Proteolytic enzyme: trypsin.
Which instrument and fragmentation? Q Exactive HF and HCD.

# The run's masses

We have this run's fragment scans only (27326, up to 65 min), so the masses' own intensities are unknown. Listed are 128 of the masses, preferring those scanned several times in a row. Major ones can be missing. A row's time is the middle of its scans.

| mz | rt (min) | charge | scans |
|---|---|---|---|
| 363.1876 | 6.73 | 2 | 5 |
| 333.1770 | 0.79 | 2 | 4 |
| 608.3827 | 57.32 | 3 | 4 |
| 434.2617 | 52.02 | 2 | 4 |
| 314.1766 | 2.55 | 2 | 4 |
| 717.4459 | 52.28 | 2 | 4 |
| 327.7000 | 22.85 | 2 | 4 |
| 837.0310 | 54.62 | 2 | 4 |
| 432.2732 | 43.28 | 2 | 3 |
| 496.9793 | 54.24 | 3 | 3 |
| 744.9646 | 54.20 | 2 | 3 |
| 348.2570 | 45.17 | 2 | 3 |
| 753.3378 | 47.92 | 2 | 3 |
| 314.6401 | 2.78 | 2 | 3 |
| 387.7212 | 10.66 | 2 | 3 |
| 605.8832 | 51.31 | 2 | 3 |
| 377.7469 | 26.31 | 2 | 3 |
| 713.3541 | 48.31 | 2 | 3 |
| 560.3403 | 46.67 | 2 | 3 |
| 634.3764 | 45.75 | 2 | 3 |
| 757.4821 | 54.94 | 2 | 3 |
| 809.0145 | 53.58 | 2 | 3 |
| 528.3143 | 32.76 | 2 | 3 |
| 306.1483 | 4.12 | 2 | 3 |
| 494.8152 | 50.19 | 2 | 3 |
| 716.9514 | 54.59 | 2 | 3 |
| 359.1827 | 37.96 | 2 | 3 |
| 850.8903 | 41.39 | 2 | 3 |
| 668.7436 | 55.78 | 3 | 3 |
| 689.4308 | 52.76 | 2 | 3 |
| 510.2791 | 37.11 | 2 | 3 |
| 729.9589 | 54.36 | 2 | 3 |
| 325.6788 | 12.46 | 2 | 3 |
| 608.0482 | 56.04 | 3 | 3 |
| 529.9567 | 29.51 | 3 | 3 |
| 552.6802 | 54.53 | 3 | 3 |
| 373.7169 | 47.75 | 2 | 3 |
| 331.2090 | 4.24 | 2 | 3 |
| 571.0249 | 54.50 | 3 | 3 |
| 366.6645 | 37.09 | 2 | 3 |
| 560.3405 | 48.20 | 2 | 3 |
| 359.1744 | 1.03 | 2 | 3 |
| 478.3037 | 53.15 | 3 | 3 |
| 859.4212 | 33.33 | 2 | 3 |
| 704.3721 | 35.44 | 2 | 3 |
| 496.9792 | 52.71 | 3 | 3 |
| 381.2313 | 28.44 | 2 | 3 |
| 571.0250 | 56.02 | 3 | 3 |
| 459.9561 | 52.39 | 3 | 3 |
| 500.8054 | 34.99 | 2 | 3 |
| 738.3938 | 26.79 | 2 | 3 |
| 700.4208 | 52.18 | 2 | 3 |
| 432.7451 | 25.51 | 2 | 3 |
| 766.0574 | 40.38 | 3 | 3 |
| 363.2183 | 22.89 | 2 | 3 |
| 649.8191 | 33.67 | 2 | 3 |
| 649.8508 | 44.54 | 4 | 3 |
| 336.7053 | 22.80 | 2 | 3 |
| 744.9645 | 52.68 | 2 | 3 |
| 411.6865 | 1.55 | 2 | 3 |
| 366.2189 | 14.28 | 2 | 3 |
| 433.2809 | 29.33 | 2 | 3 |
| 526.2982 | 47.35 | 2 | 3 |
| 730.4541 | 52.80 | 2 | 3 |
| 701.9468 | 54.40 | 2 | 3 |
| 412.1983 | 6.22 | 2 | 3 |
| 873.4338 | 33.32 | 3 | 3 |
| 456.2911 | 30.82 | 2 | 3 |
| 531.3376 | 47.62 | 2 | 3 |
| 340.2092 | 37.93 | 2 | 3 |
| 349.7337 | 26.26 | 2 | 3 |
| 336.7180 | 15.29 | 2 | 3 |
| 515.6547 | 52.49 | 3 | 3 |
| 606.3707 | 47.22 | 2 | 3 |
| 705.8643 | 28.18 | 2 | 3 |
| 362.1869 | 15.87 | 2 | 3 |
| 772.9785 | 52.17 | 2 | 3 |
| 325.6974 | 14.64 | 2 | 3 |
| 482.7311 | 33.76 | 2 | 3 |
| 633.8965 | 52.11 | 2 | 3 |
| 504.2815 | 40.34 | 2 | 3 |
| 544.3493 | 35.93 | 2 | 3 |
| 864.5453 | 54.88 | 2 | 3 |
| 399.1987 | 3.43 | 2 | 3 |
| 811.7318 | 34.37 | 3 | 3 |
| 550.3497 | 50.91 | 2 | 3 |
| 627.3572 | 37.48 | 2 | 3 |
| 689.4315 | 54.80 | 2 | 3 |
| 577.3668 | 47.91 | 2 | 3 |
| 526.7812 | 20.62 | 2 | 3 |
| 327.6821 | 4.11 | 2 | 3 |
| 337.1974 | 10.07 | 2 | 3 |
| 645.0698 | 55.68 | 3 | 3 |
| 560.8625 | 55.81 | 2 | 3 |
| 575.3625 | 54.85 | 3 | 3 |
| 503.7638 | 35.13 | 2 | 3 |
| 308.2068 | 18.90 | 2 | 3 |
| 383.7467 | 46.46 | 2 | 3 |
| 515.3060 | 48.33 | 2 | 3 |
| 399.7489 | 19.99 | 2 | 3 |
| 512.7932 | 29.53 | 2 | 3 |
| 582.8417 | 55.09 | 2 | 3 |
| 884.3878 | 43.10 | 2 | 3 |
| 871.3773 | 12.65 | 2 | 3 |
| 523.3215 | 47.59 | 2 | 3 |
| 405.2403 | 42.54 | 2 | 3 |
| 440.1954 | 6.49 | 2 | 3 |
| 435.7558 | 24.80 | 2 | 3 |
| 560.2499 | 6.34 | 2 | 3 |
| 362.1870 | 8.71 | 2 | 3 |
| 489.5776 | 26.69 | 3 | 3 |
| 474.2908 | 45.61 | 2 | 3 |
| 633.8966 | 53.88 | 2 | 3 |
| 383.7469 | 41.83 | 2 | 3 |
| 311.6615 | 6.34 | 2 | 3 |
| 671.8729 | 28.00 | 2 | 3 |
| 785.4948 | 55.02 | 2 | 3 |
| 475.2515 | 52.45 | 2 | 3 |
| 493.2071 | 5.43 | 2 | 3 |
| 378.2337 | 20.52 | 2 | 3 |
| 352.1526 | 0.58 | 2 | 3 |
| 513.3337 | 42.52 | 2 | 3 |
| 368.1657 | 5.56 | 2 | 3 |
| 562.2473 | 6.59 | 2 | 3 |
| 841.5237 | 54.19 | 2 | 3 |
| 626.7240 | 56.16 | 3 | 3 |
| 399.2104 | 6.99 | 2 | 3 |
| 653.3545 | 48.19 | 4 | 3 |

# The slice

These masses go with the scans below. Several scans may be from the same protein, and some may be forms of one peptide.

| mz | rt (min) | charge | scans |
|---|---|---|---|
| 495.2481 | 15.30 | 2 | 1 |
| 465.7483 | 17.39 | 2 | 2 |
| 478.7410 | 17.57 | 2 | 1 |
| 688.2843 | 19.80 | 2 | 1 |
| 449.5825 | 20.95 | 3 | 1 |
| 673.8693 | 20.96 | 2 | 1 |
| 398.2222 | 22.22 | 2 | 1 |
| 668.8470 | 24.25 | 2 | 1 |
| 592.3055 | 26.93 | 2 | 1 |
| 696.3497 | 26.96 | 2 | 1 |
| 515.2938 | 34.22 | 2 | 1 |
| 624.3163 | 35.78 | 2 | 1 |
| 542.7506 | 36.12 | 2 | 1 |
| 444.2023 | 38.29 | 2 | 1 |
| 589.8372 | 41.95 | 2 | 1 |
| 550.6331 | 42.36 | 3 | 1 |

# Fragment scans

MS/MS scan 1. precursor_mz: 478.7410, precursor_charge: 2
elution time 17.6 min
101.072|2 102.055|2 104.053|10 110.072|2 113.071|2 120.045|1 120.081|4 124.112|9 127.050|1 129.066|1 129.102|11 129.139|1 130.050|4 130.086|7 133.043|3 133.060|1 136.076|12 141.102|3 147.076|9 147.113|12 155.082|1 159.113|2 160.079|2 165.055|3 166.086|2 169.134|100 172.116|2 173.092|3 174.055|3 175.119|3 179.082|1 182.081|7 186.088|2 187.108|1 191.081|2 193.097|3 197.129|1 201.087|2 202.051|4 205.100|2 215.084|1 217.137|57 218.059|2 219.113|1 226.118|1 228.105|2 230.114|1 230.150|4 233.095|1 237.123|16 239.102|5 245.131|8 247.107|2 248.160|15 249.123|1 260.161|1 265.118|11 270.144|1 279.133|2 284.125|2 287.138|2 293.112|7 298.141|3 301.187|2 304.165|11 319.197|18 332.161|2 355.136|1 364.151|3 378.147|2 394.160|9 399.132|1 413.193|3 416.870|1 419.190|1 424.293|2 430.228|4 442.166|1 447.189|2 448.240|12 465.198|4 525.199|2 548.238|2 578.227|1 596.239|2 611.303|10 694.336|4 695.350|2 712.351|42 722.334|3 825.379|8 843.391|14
Peaks accounted for:
- 147.11: y1
- 248.16: y2
- 319.20: y3
- 448.24: y4
- 611.30: y5
- 712.35: y6
- 843.39: y7
- 245.13: b2
- 129.10: y1-H2O
- 130.09: y1-NH3
- 230.15: y2-H2O
- 301.19: y3-H2O
- 430.23: y4-H2O
- 694.34: y6-H2O
- 825.38: y7-H2O
- 413.19: y7-H2O²⁺
- 217.14: a2
- 155.08: int. AT-H2O
- 173.09: int. AT
- 201.09: int. EA
- 205.10: int. MT-CO
- 215.08: int. MT-H2O
- 233.10: int. MT
- 237.12: int. TY-CO
- 247.11: int. TY-H2O
- 265.12: int. TY
- 293.11: int. YE
- 364.15: int. YEA
- 394.16: int. TYE
- 465.20: int. TYEA
- 525.20: int. MTYE
- 102.06: imm(E)
- 104.05: imm(M)
- 136.08: imm(Y)
Potential peptides:
1) LMTYEATK, 99%

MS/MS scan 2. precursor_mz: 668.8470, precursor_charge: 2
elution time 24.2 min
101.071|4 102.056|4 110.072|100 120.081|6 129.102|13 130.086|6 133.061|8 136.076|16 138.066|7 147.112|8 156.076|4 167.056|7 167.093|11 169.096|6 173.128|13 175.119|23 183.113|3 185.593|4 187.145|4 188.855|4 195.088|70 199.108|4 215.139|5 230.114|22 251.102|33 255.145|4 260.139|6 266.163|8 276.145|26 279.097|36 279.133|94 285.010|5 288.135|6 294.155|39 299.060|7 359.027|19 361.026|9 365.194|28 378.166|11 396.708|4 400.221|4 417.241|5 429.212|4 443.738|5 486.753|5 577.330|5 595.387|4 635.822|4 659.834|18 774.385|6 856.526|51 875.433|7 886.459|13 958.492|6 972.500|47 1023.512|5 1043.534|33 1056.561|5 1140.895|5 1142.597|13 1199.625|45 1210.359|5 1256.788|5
Peaks accounted for:
- 175.12: y1
- 417.24: y3
- 875.43: y7
- 972.50: y8
- 486.75: y8²⁺
- 1043.53: y9
- 1142.60: y10
- 1199.63: y11
- 195.09: b2
- 294.16: b3
- 365.19: b4
- 400.22: y3-NH3
- 276.15: b3-H2O
- 167.09: a2
- 266.16: a3
- 659.83: precursor-H2O²⁺
- 169.10: int. AP
- 199.11: int. PT
- 102.06: imm(E)
- 110.07: imm(H)
Potential peptides:
1) HGVAPTVEELER, 99%

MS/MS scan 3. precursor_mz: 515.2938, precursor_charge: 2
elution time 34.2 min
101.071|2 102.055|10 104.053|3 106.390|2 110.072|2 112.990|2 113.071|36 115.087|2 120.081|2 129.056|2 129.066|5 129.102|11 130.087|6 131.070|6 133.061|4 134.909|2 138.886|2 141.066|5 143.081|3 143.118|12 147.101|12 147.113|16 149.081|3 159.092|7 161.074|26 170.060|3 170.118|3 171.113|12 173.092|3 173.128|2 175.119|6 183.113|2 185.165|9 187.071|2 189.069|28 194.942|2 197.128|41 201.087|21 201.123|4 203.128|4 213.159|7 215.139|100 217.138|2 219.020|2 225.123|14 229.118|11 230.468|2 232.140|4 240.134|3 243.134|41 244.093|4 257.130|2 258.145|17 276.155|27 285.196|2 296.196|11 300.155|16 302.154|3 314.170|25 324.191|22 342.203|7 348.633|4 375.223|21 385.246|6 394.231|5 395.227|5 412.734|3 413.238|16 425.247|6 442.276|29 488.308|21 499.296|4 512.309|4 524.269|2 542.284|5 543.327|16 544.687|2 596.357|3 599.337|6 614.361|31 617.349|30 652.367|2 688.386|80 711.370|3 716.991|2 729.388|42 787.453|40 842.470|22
Peaks accounted for:
- 147.11: y1
- 276.16: y2
- 375.22: y3
- 488.31: y4
- 617.35: y5
- 688.39: y6
- 787.45: y7
- 394.23: y7²⁺
- 243.13: b2
- 342.20: b3
- 413.24: b4
- 542.28: b5
- 129.10: y1-H2O
- 130.09: y1-NH3
- 258.15: y2-H2O
- 599.34: y5-H2O
- 225.12: b2-H2O
- 324.19: b3-H2O
- 395.23: b4-H2O
- 524.27: b5-H2O
- 102.06: a1
- 215.14: a2
- 385.25: a4
- 143.12: int. VA-CO
- 171.11: int. VA
- 173.09: int. AE-CO
- 185.17: int. LV-CO
- 201.09: int. AE
- 201.12: int. VE-CO
- 213.16: int. LV
- 229.12: int. VE
- 300.16: int. VAE
- 314.17: int. AEL
Potential peptides:
1) ELVAELVEK, 99%
Likely interfering peptide: GMLDATPLGR, charge 2, m/z 515.77; its peaks: y1 175.12, b2 189.07, y2 232.14, b3 302.15, y4 442.28, y5 543.33, y6 614.36, y7 729.39, y8 842.47

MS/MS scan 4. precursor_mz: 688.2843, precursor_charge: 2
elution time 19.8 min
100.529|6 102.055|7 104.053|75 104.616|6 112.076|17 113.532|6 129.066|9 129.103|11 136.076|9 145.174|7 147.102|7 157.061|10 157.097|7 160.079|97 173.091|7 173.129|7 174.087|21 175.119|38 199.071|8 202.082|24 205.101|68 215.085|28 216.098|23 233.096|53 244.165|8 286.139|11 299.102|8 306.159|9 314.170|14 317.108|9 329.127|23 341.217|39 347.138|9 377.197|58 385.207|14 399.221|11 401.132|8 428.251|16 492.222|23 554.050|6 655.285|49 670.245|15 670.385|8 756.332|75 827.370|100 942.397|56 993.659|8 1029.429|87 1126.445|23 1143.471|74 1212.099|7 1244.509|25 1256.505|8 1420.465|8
Peaks accounted for:
- 175.12: y1
- 306.16: y2
- 377.20: y3
- 492.22: y4
- 655.29: y5
- 756.33: y6
- 827.37: y7
- 942.40: y8
- 1029.43: y9
- 1143.47: y10
- 1244.51: y11
- 233.10: b2
- 347.14: b3
- 1126.45: y10-NH3
- 215.09: b2-H2O
- 329.13: b3-H2O
- 205.10: a2
- 173.09: int. AT
- 174.09: int. NS-CO
- 202.08: int. NS
- 216.10: int. TN
- 317.11: int. NSD
- 104.05: imm(M)
- 136.08: imm(Y)
Potential peptides:
1) MTNSDATYDAMR, 99%

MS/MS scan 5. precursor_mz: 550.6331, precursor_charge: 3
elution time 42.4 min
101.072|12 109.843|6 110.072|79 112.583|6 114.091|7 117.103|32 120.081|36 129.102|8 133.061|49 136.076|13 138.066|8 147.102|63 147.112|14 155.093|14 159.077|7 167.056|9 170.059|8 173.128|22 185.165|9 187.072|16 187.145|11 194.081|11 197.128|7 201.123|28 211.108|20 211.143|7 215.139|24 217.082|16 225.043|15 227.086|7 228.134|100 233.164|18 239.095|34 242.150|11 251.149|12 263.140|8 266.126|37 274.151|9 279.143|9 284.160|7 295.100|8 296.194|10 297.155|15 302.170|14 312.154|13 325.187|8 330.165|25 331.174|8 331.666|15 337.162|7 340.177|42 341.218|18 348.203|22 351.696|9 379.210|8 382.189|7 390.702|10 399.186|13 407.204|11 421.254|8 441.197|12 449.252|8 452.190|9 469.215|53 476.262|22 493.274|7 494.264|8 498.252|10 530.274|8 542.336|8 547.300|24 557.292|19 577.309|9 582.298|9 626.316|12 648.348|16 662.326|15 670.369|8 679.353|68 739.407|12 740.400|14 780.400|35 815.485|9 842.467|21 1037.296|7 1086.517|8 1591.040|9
Peaks accounted for:
- 133.06: y1
- 469.22: y4
- 582.30: y5
- 679.35: y6
- 340.18: y6²⁺
- 780.40: y7
- 390.70: y7²⁺
- 547.30: y10²⁺
- 228.13: b2
- 341.22: b3
- 557.29: b5
- 670.37: b6
- 187.07: y2-NH3
- 452.19: y4-NH3
- 662.33: y6-NH3
- 331.67: y6-NH3²⁺
- 382.19: y7-NH3²⁺
- 211.11: b2-NH3
- 284.16: int. SIT-H2O
- 302.17: int. SIT
- 312.15: int. ITD-H2O
- 330.17: int. ITD
- 337.16: int. HQA
- 348.20: int. PLH
- 379.21: int. LHQ
- 449.25: int. TPLH
- 476.26: int. PLHQ
- 101.07: imm(Q)
- 110.07: imm(H)
Potential peptides:
1) VQITDLSITPLHQAN, 99%

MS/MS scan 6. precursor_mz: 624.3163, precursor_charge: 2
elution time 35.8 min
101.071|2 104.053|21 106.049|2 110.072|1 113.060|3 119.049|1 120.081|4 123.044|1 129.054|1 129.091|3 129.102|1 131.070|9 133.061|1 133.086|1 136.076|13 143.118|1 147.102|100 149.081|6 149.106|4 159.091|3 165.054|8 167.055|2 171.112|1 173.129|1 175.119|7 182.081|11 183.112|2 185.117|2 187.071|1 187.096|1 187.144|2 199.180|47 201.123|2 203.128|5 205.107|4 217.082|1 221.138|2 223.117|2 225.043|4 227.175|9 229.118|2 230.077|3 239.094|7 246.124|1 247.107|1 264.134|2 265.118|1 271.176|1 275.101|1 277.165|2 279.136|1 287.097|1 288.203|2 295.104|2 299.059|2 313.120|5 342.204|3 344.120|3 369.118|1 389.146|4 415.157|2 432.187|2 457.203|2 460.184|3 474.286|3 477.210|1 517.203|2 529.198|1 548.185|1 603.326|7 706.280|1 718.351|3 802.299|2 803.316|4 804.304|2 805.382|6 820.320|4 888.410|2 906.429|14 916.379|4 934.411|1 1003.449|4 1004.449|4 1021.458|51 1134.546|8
Peaks accounted for:
- 175.12: y1
- 288.20: y2
- 474.29: y3
- 603.33: y4
- 718.35: y5
- 805.38: y6
- 906.43: y7
- 1021.46: y8
- 1134.55: y9
- 227.18: b2
- 342.20: b3
- 271.18: y2-NH3
- 1003.45: y8-H2O
- 199.18: a2
- 159.09: imm(W)
- 1004.45: y8-H2O 13C
Potential peptides:
1) IIDTSDEWIR, 99%

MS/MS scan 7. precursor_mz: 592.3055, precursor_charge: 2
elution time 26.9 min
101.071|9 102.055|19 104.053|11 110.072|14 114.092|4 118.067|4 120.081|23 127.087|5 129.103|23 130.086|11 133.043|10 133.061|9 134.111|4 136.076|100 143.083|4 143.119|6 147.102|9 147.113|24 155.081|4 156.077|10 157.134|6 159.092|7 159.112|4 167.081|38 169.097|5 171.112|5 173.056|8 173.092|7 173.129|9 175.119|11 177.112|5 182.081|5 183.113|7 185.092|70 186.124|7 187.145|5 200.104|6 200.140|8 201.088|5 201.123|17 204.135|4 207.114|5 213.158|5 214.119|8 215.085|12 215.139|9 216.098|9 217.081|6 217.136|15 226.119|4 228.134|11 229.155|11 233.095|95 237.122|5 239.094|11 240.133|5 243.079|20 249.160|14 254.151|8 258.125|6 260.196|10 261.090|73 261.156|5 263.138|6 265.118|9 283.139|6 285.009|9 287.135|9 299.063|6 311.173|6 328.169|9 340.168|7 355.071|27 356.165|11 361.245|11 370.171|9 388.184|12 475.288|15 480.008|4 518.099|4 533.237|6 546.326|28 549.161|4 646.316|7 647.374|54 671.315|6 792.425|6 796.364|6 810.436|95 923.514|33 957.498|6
Peaks accounted for:
- 147.11: y1
- 260.20: y2
- 361.25: y3
- 475.29: y4
- 546.33: y5
- 647.37: y6
- 810.44: y7
- 923.51: y8
- 261.09: b2
- 129.10: y1-H2O
- 130.09: y1-NH3
- 792.43: y7-H2O
- 243.08: b2-H2O
- 356.17: b3-H2O
- 102.06: a1
- 233.10: a2
- 155.08: int. TA-H2O
- 173.09: int. TA
- 187.15: int. TI-CO
- 215.14: int. TI
- 216.10: int. NT
- 237.12: int. YT-CO
- 265.12: int. YT
- 287.14: int. TAN
- 388.18: int. TANT
- 104.05: imm(M)
- 136.08: imm(Y)
Potential peptides:
1) EMIYTANTIK, 99%

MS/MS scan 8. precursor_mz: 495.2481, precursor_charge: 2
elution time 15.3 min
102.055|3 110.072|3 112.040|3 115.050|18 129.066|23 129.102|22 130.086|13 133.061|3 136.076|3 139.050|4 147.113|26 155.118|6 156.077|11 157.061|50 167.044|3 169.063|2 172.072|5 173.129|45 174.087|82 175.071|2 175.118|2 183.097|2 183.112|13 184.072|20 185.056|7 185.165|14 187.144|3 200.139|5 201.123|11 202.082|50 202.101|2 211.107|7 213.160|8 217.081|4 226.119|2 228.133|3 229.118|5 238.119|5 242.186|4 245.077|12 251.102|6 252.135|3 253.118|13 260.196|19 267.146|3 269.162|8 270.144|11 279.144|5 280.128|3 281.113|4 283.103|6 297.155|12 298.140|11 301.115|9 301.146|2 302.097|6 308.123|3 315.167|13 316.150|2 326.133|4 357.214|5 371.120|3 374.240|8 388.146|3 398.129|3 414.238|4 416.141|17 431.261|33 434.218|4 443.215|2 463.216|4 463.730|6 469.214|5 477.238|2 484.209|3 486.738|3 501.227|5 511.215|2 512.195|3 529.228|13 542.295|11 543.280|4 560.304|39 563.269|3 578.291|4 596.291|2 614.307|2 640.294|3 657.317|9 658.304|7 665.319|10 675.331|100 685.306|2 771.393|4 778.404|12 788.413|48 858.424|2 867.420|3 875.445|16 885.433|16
Peaks accounted for:
- 147.11: y1
- 260.20: y2
- 374.24: y3
- 431.26: y4
- 560.30: y5
- 675.33: y6
- 788.41: y7
- 875.45: y8
- 202.08: b2
- 315.17: b3
- 129.10: y1-H2O
- 130.09: y1-NH3
- 242.19: y2-H2O
- 357.21: y3-NH3
- 414.24: y4-NH3
- 542.30: y5-H2O
- 543.28: y5-NH3
- 657.32: y6-H2O
- 658.30: y6-NH3
- 771.39: y7-NH3
- 858.42: y8-NH3
- 184.07: b2-H2O
- 185.06: b2-NH3
- 297.16: b3-H2O
- 298.14: b3-NH3
- 174.09: a2
- 486.74: precursor-NH3²⁺
- 172.07: int. GN
- 173.13: int. SL-CO
- 183.11: int. SL-H2O
- 200.14: int. NL-CO
- 201.12: int. SL
- 217.08: int. DE-CO
- 228.13: int. NL
- 229.12: int. LD
- 245.08: int. DE
- 283.10: int. EGN-H2O
- 301.12: int. EGN
- 302.10: int. DEG
- 316.15: int. SLD
- 416.14: int. DEGN
- 102.06: imm(E)
Potential peptides:
1) NSLDEGNLK, 99%

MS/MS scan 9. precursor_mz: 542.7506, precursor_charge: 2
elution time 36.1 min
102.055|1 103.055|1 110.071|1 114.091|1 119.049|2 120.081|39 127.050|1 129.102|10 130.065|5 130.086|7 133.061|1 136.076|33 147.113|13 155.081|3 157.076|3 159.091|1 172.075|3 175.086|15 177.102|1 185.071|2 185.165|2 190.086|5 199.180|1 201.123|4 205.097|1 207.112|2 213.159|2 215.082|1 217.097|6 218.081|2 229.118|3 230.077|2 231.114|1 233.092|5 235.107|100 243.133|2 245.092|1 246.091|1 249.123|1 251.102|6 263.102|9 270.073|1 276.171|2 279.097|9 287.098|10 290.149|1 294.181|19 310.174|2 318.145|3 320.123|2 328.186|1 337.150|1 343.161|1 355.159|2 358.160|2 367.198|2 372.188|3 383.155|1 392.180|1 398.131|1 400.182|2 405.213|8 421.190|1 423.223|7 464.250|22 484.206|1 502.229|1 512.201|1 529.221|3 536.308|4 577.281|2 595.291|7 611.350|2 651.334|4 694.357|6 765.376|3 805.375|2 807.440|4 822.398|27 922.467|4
Peaks accounted for:
- 147.11: y1
- 294.18: y2
- 423.22: y3
- 536.31: y4
- 651.33: y5
- 765.38: y6
- 822.40: y7
- 263.10: b2
- 320.12: b3
- 129.10: y1-H2O
- 130.09: y1-NH3
- 276.17: y2-H2O
- 405.21: y3-H2O
- 805.38: y7-NH3
- 245.09: b2-H2O
- 235.11: a2
- 177.10: int. FG-CO
- 201.12: int. DI-CO
- 205.10: int. FG
- 229.12: int. DI
- 230.08: int. ND
- 243.13: int. IE
- 287.10: int. GND
- 343.16: int. NDI
- 358.16: int. DIE
- 400.18: int. GNDI
- 102.06: imm(E)
- 120.08: imm(F)
Potential peptides:
1) DFGNDIEFK, 99%

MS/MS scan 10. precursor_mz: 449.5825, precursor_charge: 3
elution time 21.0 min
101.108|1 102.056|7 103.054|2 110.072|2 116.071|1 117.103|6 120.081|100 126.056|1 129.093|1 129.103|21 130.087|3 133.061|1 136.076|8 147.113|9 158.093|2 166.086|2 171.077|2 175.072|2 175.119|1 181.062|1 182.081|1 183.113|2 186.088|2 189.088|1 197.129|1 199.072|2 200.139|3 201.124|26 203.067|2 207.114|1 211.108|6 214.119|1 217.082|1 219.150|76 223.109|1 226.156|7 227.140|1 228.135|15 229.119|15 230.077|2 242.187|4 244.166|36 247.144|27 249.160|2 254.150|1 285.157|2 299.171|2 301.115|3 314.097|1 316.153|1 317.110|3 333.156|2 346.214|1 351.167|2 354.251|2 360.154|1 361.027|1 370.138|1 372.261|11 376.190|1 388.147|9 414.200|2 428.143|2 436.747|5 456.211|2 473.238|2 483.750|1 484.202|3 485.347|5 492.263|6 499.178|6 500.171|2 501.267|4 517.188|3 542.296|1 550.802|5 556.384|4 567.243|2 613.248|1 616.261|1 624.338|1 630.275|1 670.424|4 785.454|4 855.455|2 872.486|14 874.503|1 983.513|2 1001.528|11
Peaks accounted for:
- 147.11: y1
- 244.17: y2
- 372.26: y3
- 485.35: y4
- 556.38: y5
- 670.42: y6
- 785.45: y7
- 872.49: y8
- 436.75: y8²⁺
- 1001.53: y9
- 501.27: y9²⁺
- 550.80: y10²⁺
- 624.34: y11²⁺
- 247.14: b2
- 346.21: b3
- 129.10: y1-H2O
- 130.09: y1-NH3
- 226.16: y2-H2O
- 227.14: y2-NH3
- 354.25: y3-H2O
- 855.46: y8-NH3
- 983.51: y9-H2O
- 492.26: y9-H2O²⁺
- 219.15: a2
- 158.09: int. NA-CO
- 175.07: int. SD-CO
- 186.09: int. NA
- 189.09: int. ES-CO
- 199.07: int. ES-H2O
- 201.12: int. VE-CO
- 203.07: int. SD
- 211.11: int. VE-H2O
- 217.08: int. ES
- 229.12: int. VE
- 230.08: int. DN
- 242.19: int. LK
- 299.17: int. NAL
- 301.12: int. DNA
- 316.15: int. VES
- 317.11: int. SDN
- 376.19: int. FVE
- 388.15: int. SDNA
- 414.20: int. DNAL
- 101.11: imm(K)
- 102.06: imm(E)
- 120.08: imm(F)
Potential peptides:
1) VFVESDNALKPK, 99%

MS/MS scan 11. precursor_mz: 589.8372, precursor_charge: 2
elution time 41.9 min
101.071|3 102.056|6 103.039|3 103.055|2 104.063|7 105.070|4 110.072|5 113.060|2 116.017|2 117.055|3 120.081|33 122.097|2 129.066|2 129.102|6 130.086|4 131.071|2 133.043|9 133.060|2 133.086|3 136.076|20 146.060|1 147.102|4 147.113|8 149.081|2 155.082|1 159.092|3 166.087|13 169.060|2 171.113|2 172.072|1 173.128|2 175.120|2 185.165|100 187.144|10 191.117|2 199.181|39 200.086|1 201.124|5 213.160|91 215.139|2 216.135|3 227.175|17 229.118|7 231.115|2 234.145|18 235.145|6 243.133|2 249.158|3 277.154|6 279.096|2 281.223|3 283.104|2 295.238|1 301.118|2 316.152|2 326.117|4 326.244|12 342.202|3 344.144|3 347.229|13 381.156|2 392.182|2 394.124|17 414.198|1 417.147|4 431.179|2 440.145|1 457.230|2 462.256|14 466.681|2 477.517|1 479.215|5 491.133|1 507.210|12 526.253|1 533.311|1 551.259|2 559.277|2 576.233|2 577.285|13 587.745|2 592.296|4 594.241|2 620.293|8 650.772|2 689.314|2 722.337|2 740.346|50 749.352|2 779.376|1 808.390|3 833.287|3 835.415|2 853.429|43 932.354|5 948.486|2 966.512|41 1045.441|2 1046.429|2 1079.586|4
Peaks accounted for:
- 147.11: y1
- 234.15: y2
- 347.23: y3
- 462.26: y4
- 577.29: y5
- 740.35: y6
- 853.43: y7
- 966.51: y8
- 213.16: b2
- 326.24: b3
- 129.10: y1-H2O
- 130.09: y1-NH3
- 216.14: y2-H2O
- 559.28: y5-H2O
- 722.34: y6-H2O
- 835.42: y7-H2O
- 185.17: a2
- 173.13: int. LS-CO
- 199.18: int. LI-CO
- 201.12: int. LS
- 227.18: int. LI
- 229.12: int. DL
- 249.16: int. IY-CO
- 277.15: int. IY
- 279.10: int. YD
- 316.15: int. DLS
- 344.14: int. DDL
- 392.18: int. IYD
- 394.12: int. YDD
- 431.18: int. DDLS
- 507.21: int. IYDD
- 136.08: imm(Y)
Potential peptides:
1) VLIIYDDLSK, 99%

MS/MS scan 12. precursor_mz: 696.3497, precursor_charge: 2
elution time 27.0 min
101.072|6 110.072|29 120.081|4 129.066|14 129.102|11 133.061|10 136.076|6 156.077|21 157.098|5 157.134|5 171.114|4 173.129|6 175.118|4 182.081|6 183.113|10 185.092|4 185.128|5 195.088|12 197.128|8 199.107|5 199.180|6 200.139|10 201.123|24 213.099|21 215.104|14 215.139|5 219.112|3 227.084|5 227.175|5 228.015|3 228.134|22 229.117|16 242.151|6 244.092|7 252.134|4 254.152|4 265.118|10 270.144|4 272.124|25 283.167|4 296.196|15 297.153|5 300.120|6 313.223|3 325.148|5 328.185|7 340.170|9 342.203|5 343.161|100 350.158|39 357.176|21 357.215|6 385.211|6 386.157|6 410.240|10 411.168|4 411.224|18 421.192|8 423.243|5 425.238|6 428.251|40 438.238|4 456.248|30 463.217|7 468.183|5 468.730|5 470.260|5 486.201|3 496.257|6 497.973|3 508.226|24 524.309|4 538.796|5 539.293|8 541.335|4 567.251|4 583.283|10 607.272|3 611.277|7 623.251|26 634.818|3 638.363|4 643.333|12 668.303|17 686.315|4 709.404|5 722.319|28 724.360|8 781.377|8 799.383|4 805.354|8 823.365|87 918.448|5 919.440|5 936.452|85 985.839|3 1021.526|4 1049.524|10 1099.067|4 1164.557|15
Peaks accounted for:
- 156.08: y1
- 213.10: y2
- 350.16: y3
- 421.19: y4
- 508.23: y5
- 623.25: y6
- 722.32: y7
- 823.37: y8
- 936.45: y9
- 468.73: y9²⁺
- 1049.52: y10
- 1164.56: y11
- 129.07: b2
- 228.13: b3
- 343.16: b4
- 456.25: b5
- 195.09: y2-H2O
- 805.35: y8-H2O
- 918.45: y9-H2O
- 325.15: b4-H2O
- 438.24: b5-H2O
- 101.07: a2
- 200.14: a3
- 428.25: a5
- 129.10: int. GV-CO
- 157.10: int. GV
- 173.13: int. TV-CO
- 183.11: int. TV-H2O
- 197.13: int. IT-H2O
- 199.18: int. II-CO
- 201.12: int. TV
- 215.10: int. VD
- 215.14: int. IT
- 227.18: int. II
- 229.12: int. DI
- 272.12: int. GVD
- 328.19: int. VDI
- 342.20: int. DII
- 385.21: int. GVDI
- 110.07: imm(H)
Potential peptides:
1) AGVDIITVDSAHGH, 99%

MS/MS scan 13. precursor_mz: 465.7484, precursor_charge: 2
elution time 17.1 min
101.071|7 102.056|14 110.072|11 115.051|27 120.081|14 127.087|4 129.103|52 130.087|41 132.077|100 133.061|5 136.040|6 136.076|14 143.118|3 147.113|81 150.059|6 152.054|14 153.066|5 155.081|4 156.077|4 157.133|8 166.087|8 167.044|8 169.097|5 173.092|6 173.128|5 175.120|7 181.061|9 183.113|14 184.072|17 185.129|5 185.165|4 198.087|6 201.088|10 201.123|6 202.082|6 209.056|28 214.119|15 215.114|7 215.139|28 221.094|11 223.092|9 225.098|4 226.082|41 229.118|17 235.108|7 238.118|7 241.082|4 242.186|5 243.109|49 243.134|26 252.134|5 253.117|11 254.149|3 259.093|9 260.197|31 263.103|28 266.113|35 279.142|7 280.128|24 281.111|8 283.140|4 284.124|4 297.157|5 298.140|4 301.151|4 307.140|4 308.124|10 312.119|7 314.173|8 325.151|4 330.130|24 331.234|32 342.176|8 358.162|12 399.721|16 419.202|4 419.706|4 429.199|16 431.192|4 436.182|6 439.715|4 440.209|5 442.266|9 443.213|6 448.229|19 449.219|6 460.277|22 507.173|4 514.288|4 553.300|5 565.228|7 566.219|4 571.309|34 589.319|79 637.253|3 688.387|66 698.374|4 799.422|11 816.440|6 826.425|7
Peaks accounted for:
- 147.11: y1
- 260.20: y2
- 331.23: y3
- 460.28: y4
- 589.32: y5
- 688.39: y6
- 816.44: y7
- 243.11: b2
- 342.18: b3
- 129.10: y1-H2O
- 130.09: y1-NH3
- 242.19: y2-H2O
- 442.27: y4-H2O
- 571.31: y5-H2O
- 799.42: y7-NH3
- 399.72: y7-H2O²⁺
- 225.10: b2-H2O
- 226.08: b2-NH3
- 325.15: b3-NH3
- 215.11: a2
- 312.12: int. EEA-H2O
- 314.17: int. EAL
- 330.13: int. EEA
- 358.16: int. VEE
- 429.20: int. VEEA
- 443.21: int. EEAL
- 101.07: imm(Q)
- 102.06: imm(E)
Potential peptides:
1) NQVEEALK, 99%

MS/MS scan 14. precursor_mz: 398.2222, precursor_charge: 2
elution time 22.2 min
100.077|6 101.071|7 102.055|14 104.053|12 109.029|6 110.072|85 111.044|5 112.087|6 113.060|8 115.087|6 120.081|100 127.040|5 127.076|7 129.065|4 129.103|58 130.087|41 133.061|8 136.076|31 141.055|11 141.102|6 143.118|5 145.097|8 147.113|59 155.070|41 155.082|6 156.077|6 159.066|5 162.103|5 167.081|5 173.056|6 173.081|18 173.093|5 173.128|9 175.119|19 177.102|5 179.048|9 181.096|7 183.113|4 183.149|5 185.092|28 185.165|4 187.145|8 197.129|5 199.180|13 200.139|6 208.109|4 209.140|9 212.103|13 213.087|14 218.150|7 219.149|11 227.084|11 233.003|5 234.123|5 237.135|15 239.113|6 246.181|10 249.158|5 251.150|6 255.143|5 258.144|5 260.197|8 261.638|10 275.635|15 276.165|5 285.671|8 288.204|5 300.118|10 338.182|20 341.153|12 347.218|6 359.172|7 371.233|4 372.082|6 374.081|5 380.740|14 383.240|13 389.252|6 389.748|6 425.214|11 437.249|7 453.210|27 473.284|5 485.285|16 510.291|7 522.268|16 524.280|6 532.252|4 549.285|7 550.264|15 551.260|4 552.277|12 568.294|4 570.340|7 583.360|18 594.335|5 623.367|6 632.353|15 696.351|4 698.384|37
Peaks accounted for:
- 147.11: y1
- 246.18: y2
- 383.24: y3
- 583.36: y5
- 698.38: y6
- 213.09: b2
- 300.12: b3
- 550.26: b5
- 275.64: b5²⁺
- 129.10: y1-H2O
- 130.09: y1-NH3
- 532.25: b5-H2O
- 185.09: a2
- 522.27: a5
- 338.18: int. SLH
- 437.25: int. SLHV
- 453.21: int. DSLH
- 110.07: imm(H)
Potential peptides:
1) PDSLHVK, 98%

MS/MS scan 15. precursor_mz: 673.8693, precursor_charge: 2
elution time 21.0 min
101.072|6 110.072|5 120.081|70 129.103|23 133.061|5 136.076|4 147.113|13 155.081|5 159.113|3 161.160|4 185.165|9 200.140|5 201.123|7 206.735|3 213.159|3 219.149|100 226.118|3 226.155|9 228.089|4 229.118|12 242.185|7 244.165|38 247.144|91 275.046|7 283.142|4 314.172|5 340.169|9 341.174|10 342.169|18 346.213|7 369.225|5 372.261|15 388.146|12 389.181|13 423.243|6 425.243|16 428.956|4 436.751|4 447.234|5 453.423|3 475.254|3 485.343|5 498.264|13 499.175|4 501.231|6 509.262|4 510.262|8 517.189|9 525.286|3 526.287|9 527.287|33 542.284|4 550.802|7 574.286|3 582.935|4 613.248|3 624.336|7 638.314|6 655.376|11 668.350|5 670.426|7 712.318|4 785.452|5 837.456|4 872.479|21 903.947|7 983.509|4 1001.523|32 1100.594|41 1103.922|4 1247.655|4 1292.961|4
The same neutral mass as scan 10, at another charge and at about the same time. The peaks in common include scan 10's y4, y6, y7, y8, y8²⁺, y9, y10²⁺ and y11²⁺.
Peaks accounted for:
- 147.11: y1
- 244.17: y2
- 372.26: y3
- 485.34: y4
- 670.43: y6
- 785.45: y7
- 872.48: y8
- 436.75: y8²⁺
- 1001.52: y9
- 1100.59: y10
- 550.80: y10²⁺
- 1247.66: y11
- 624.34: y11²⁺
- 247.14: b2
- 346.21: b3
- 475.25: b4
- 129.10: y1-H2O
- 226.16: y2-H2O
- 983.51: y9-H2O
- 542.28: y10-NH3²⁺
- 219.15: a2
- 201.12: int. VE-CO
- 229.12: int. VE
- 242.19: int. LK
- 388.15: int. SDNA
- 120.08: imm(F)
Potential peptides:
1) VFVESDNALKPK, 99%

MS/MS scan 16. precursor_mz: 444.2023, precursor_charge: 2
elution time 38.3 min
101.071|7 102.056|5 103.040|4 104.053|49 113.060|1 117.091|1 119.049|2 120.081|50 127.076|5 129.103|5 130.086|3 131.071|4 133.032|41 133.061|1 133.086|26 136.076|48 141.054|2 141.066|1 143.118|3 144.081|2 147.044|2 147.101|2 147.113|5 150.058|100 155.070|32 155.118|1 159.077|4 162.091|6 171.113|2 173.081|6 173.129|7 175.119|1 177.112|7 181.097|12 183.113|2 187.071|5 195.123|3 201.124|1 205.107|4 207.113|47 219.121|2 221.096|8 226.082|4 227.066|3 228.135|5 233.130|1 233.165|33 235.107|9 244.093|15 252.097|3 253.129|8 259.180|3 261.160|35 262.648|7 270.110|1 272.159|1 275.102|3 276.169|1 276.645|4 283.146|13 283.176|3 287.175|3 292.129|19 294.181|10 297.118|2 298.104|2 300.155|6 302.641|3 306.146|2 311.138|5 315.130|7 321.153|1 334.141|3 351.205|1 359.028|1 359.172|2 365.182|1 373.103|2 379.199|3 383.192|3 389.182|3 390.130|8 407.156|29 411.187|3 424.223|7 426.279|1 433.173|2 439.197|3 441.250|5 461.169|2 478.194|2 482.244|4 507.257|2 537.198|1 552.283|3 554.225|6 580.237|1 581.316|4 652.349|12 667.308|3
Peaks accounted for:
- 150.06: y1
- 221.10: y2
- 261.16: b2
- 424.22: b3
- 552.28: b4
- 667.31: b5
- 233.17: a2
- 315.13: int. QDA
- 407.16: int. YQD
- 439.20: int. FYQ
- 478.19: int. YQDA
- 554.23: int. FYQD
- 101.07: imm(Q)
- 104.05: imm(M)
- 120.08: imm(F)
- 136.08: imm(Y)
Potential peptides:
1) IFYQDAM, 90%

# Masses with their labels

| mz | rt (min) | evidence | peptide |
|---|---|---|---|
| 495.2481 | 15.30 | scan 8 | NSLDEGNLK |
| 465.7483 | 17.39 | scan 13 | NQVEEALK |
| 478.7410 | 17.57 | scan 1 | LMTYEATK |
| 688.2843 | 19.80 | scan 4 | MTNSDATYDAMR |
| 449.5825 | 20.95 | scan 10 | VFVESDNALKPK |
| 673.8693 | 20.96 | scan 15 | VFVESDNALKPK |
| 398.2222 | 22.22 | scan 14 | PDSLHVK |
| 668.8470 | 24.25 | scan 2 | HGVAPTVEELER |
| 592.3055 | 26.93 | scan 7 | EMIYTANTIK |
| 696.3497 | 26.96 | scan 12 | AGVDIITVDSAHGH |
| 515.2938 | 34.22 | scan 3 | ELVAELVEK |
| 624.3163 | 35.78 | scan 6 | IIDTSDEWIR |
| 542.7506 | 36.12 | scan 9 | DFGNDIEFK |
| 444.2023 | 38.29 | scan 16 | IFYQDAM |
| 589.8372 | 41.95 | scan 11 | VLIIYDDLSK |
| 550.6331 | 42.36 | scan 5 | VQITDLSITPLHQAN |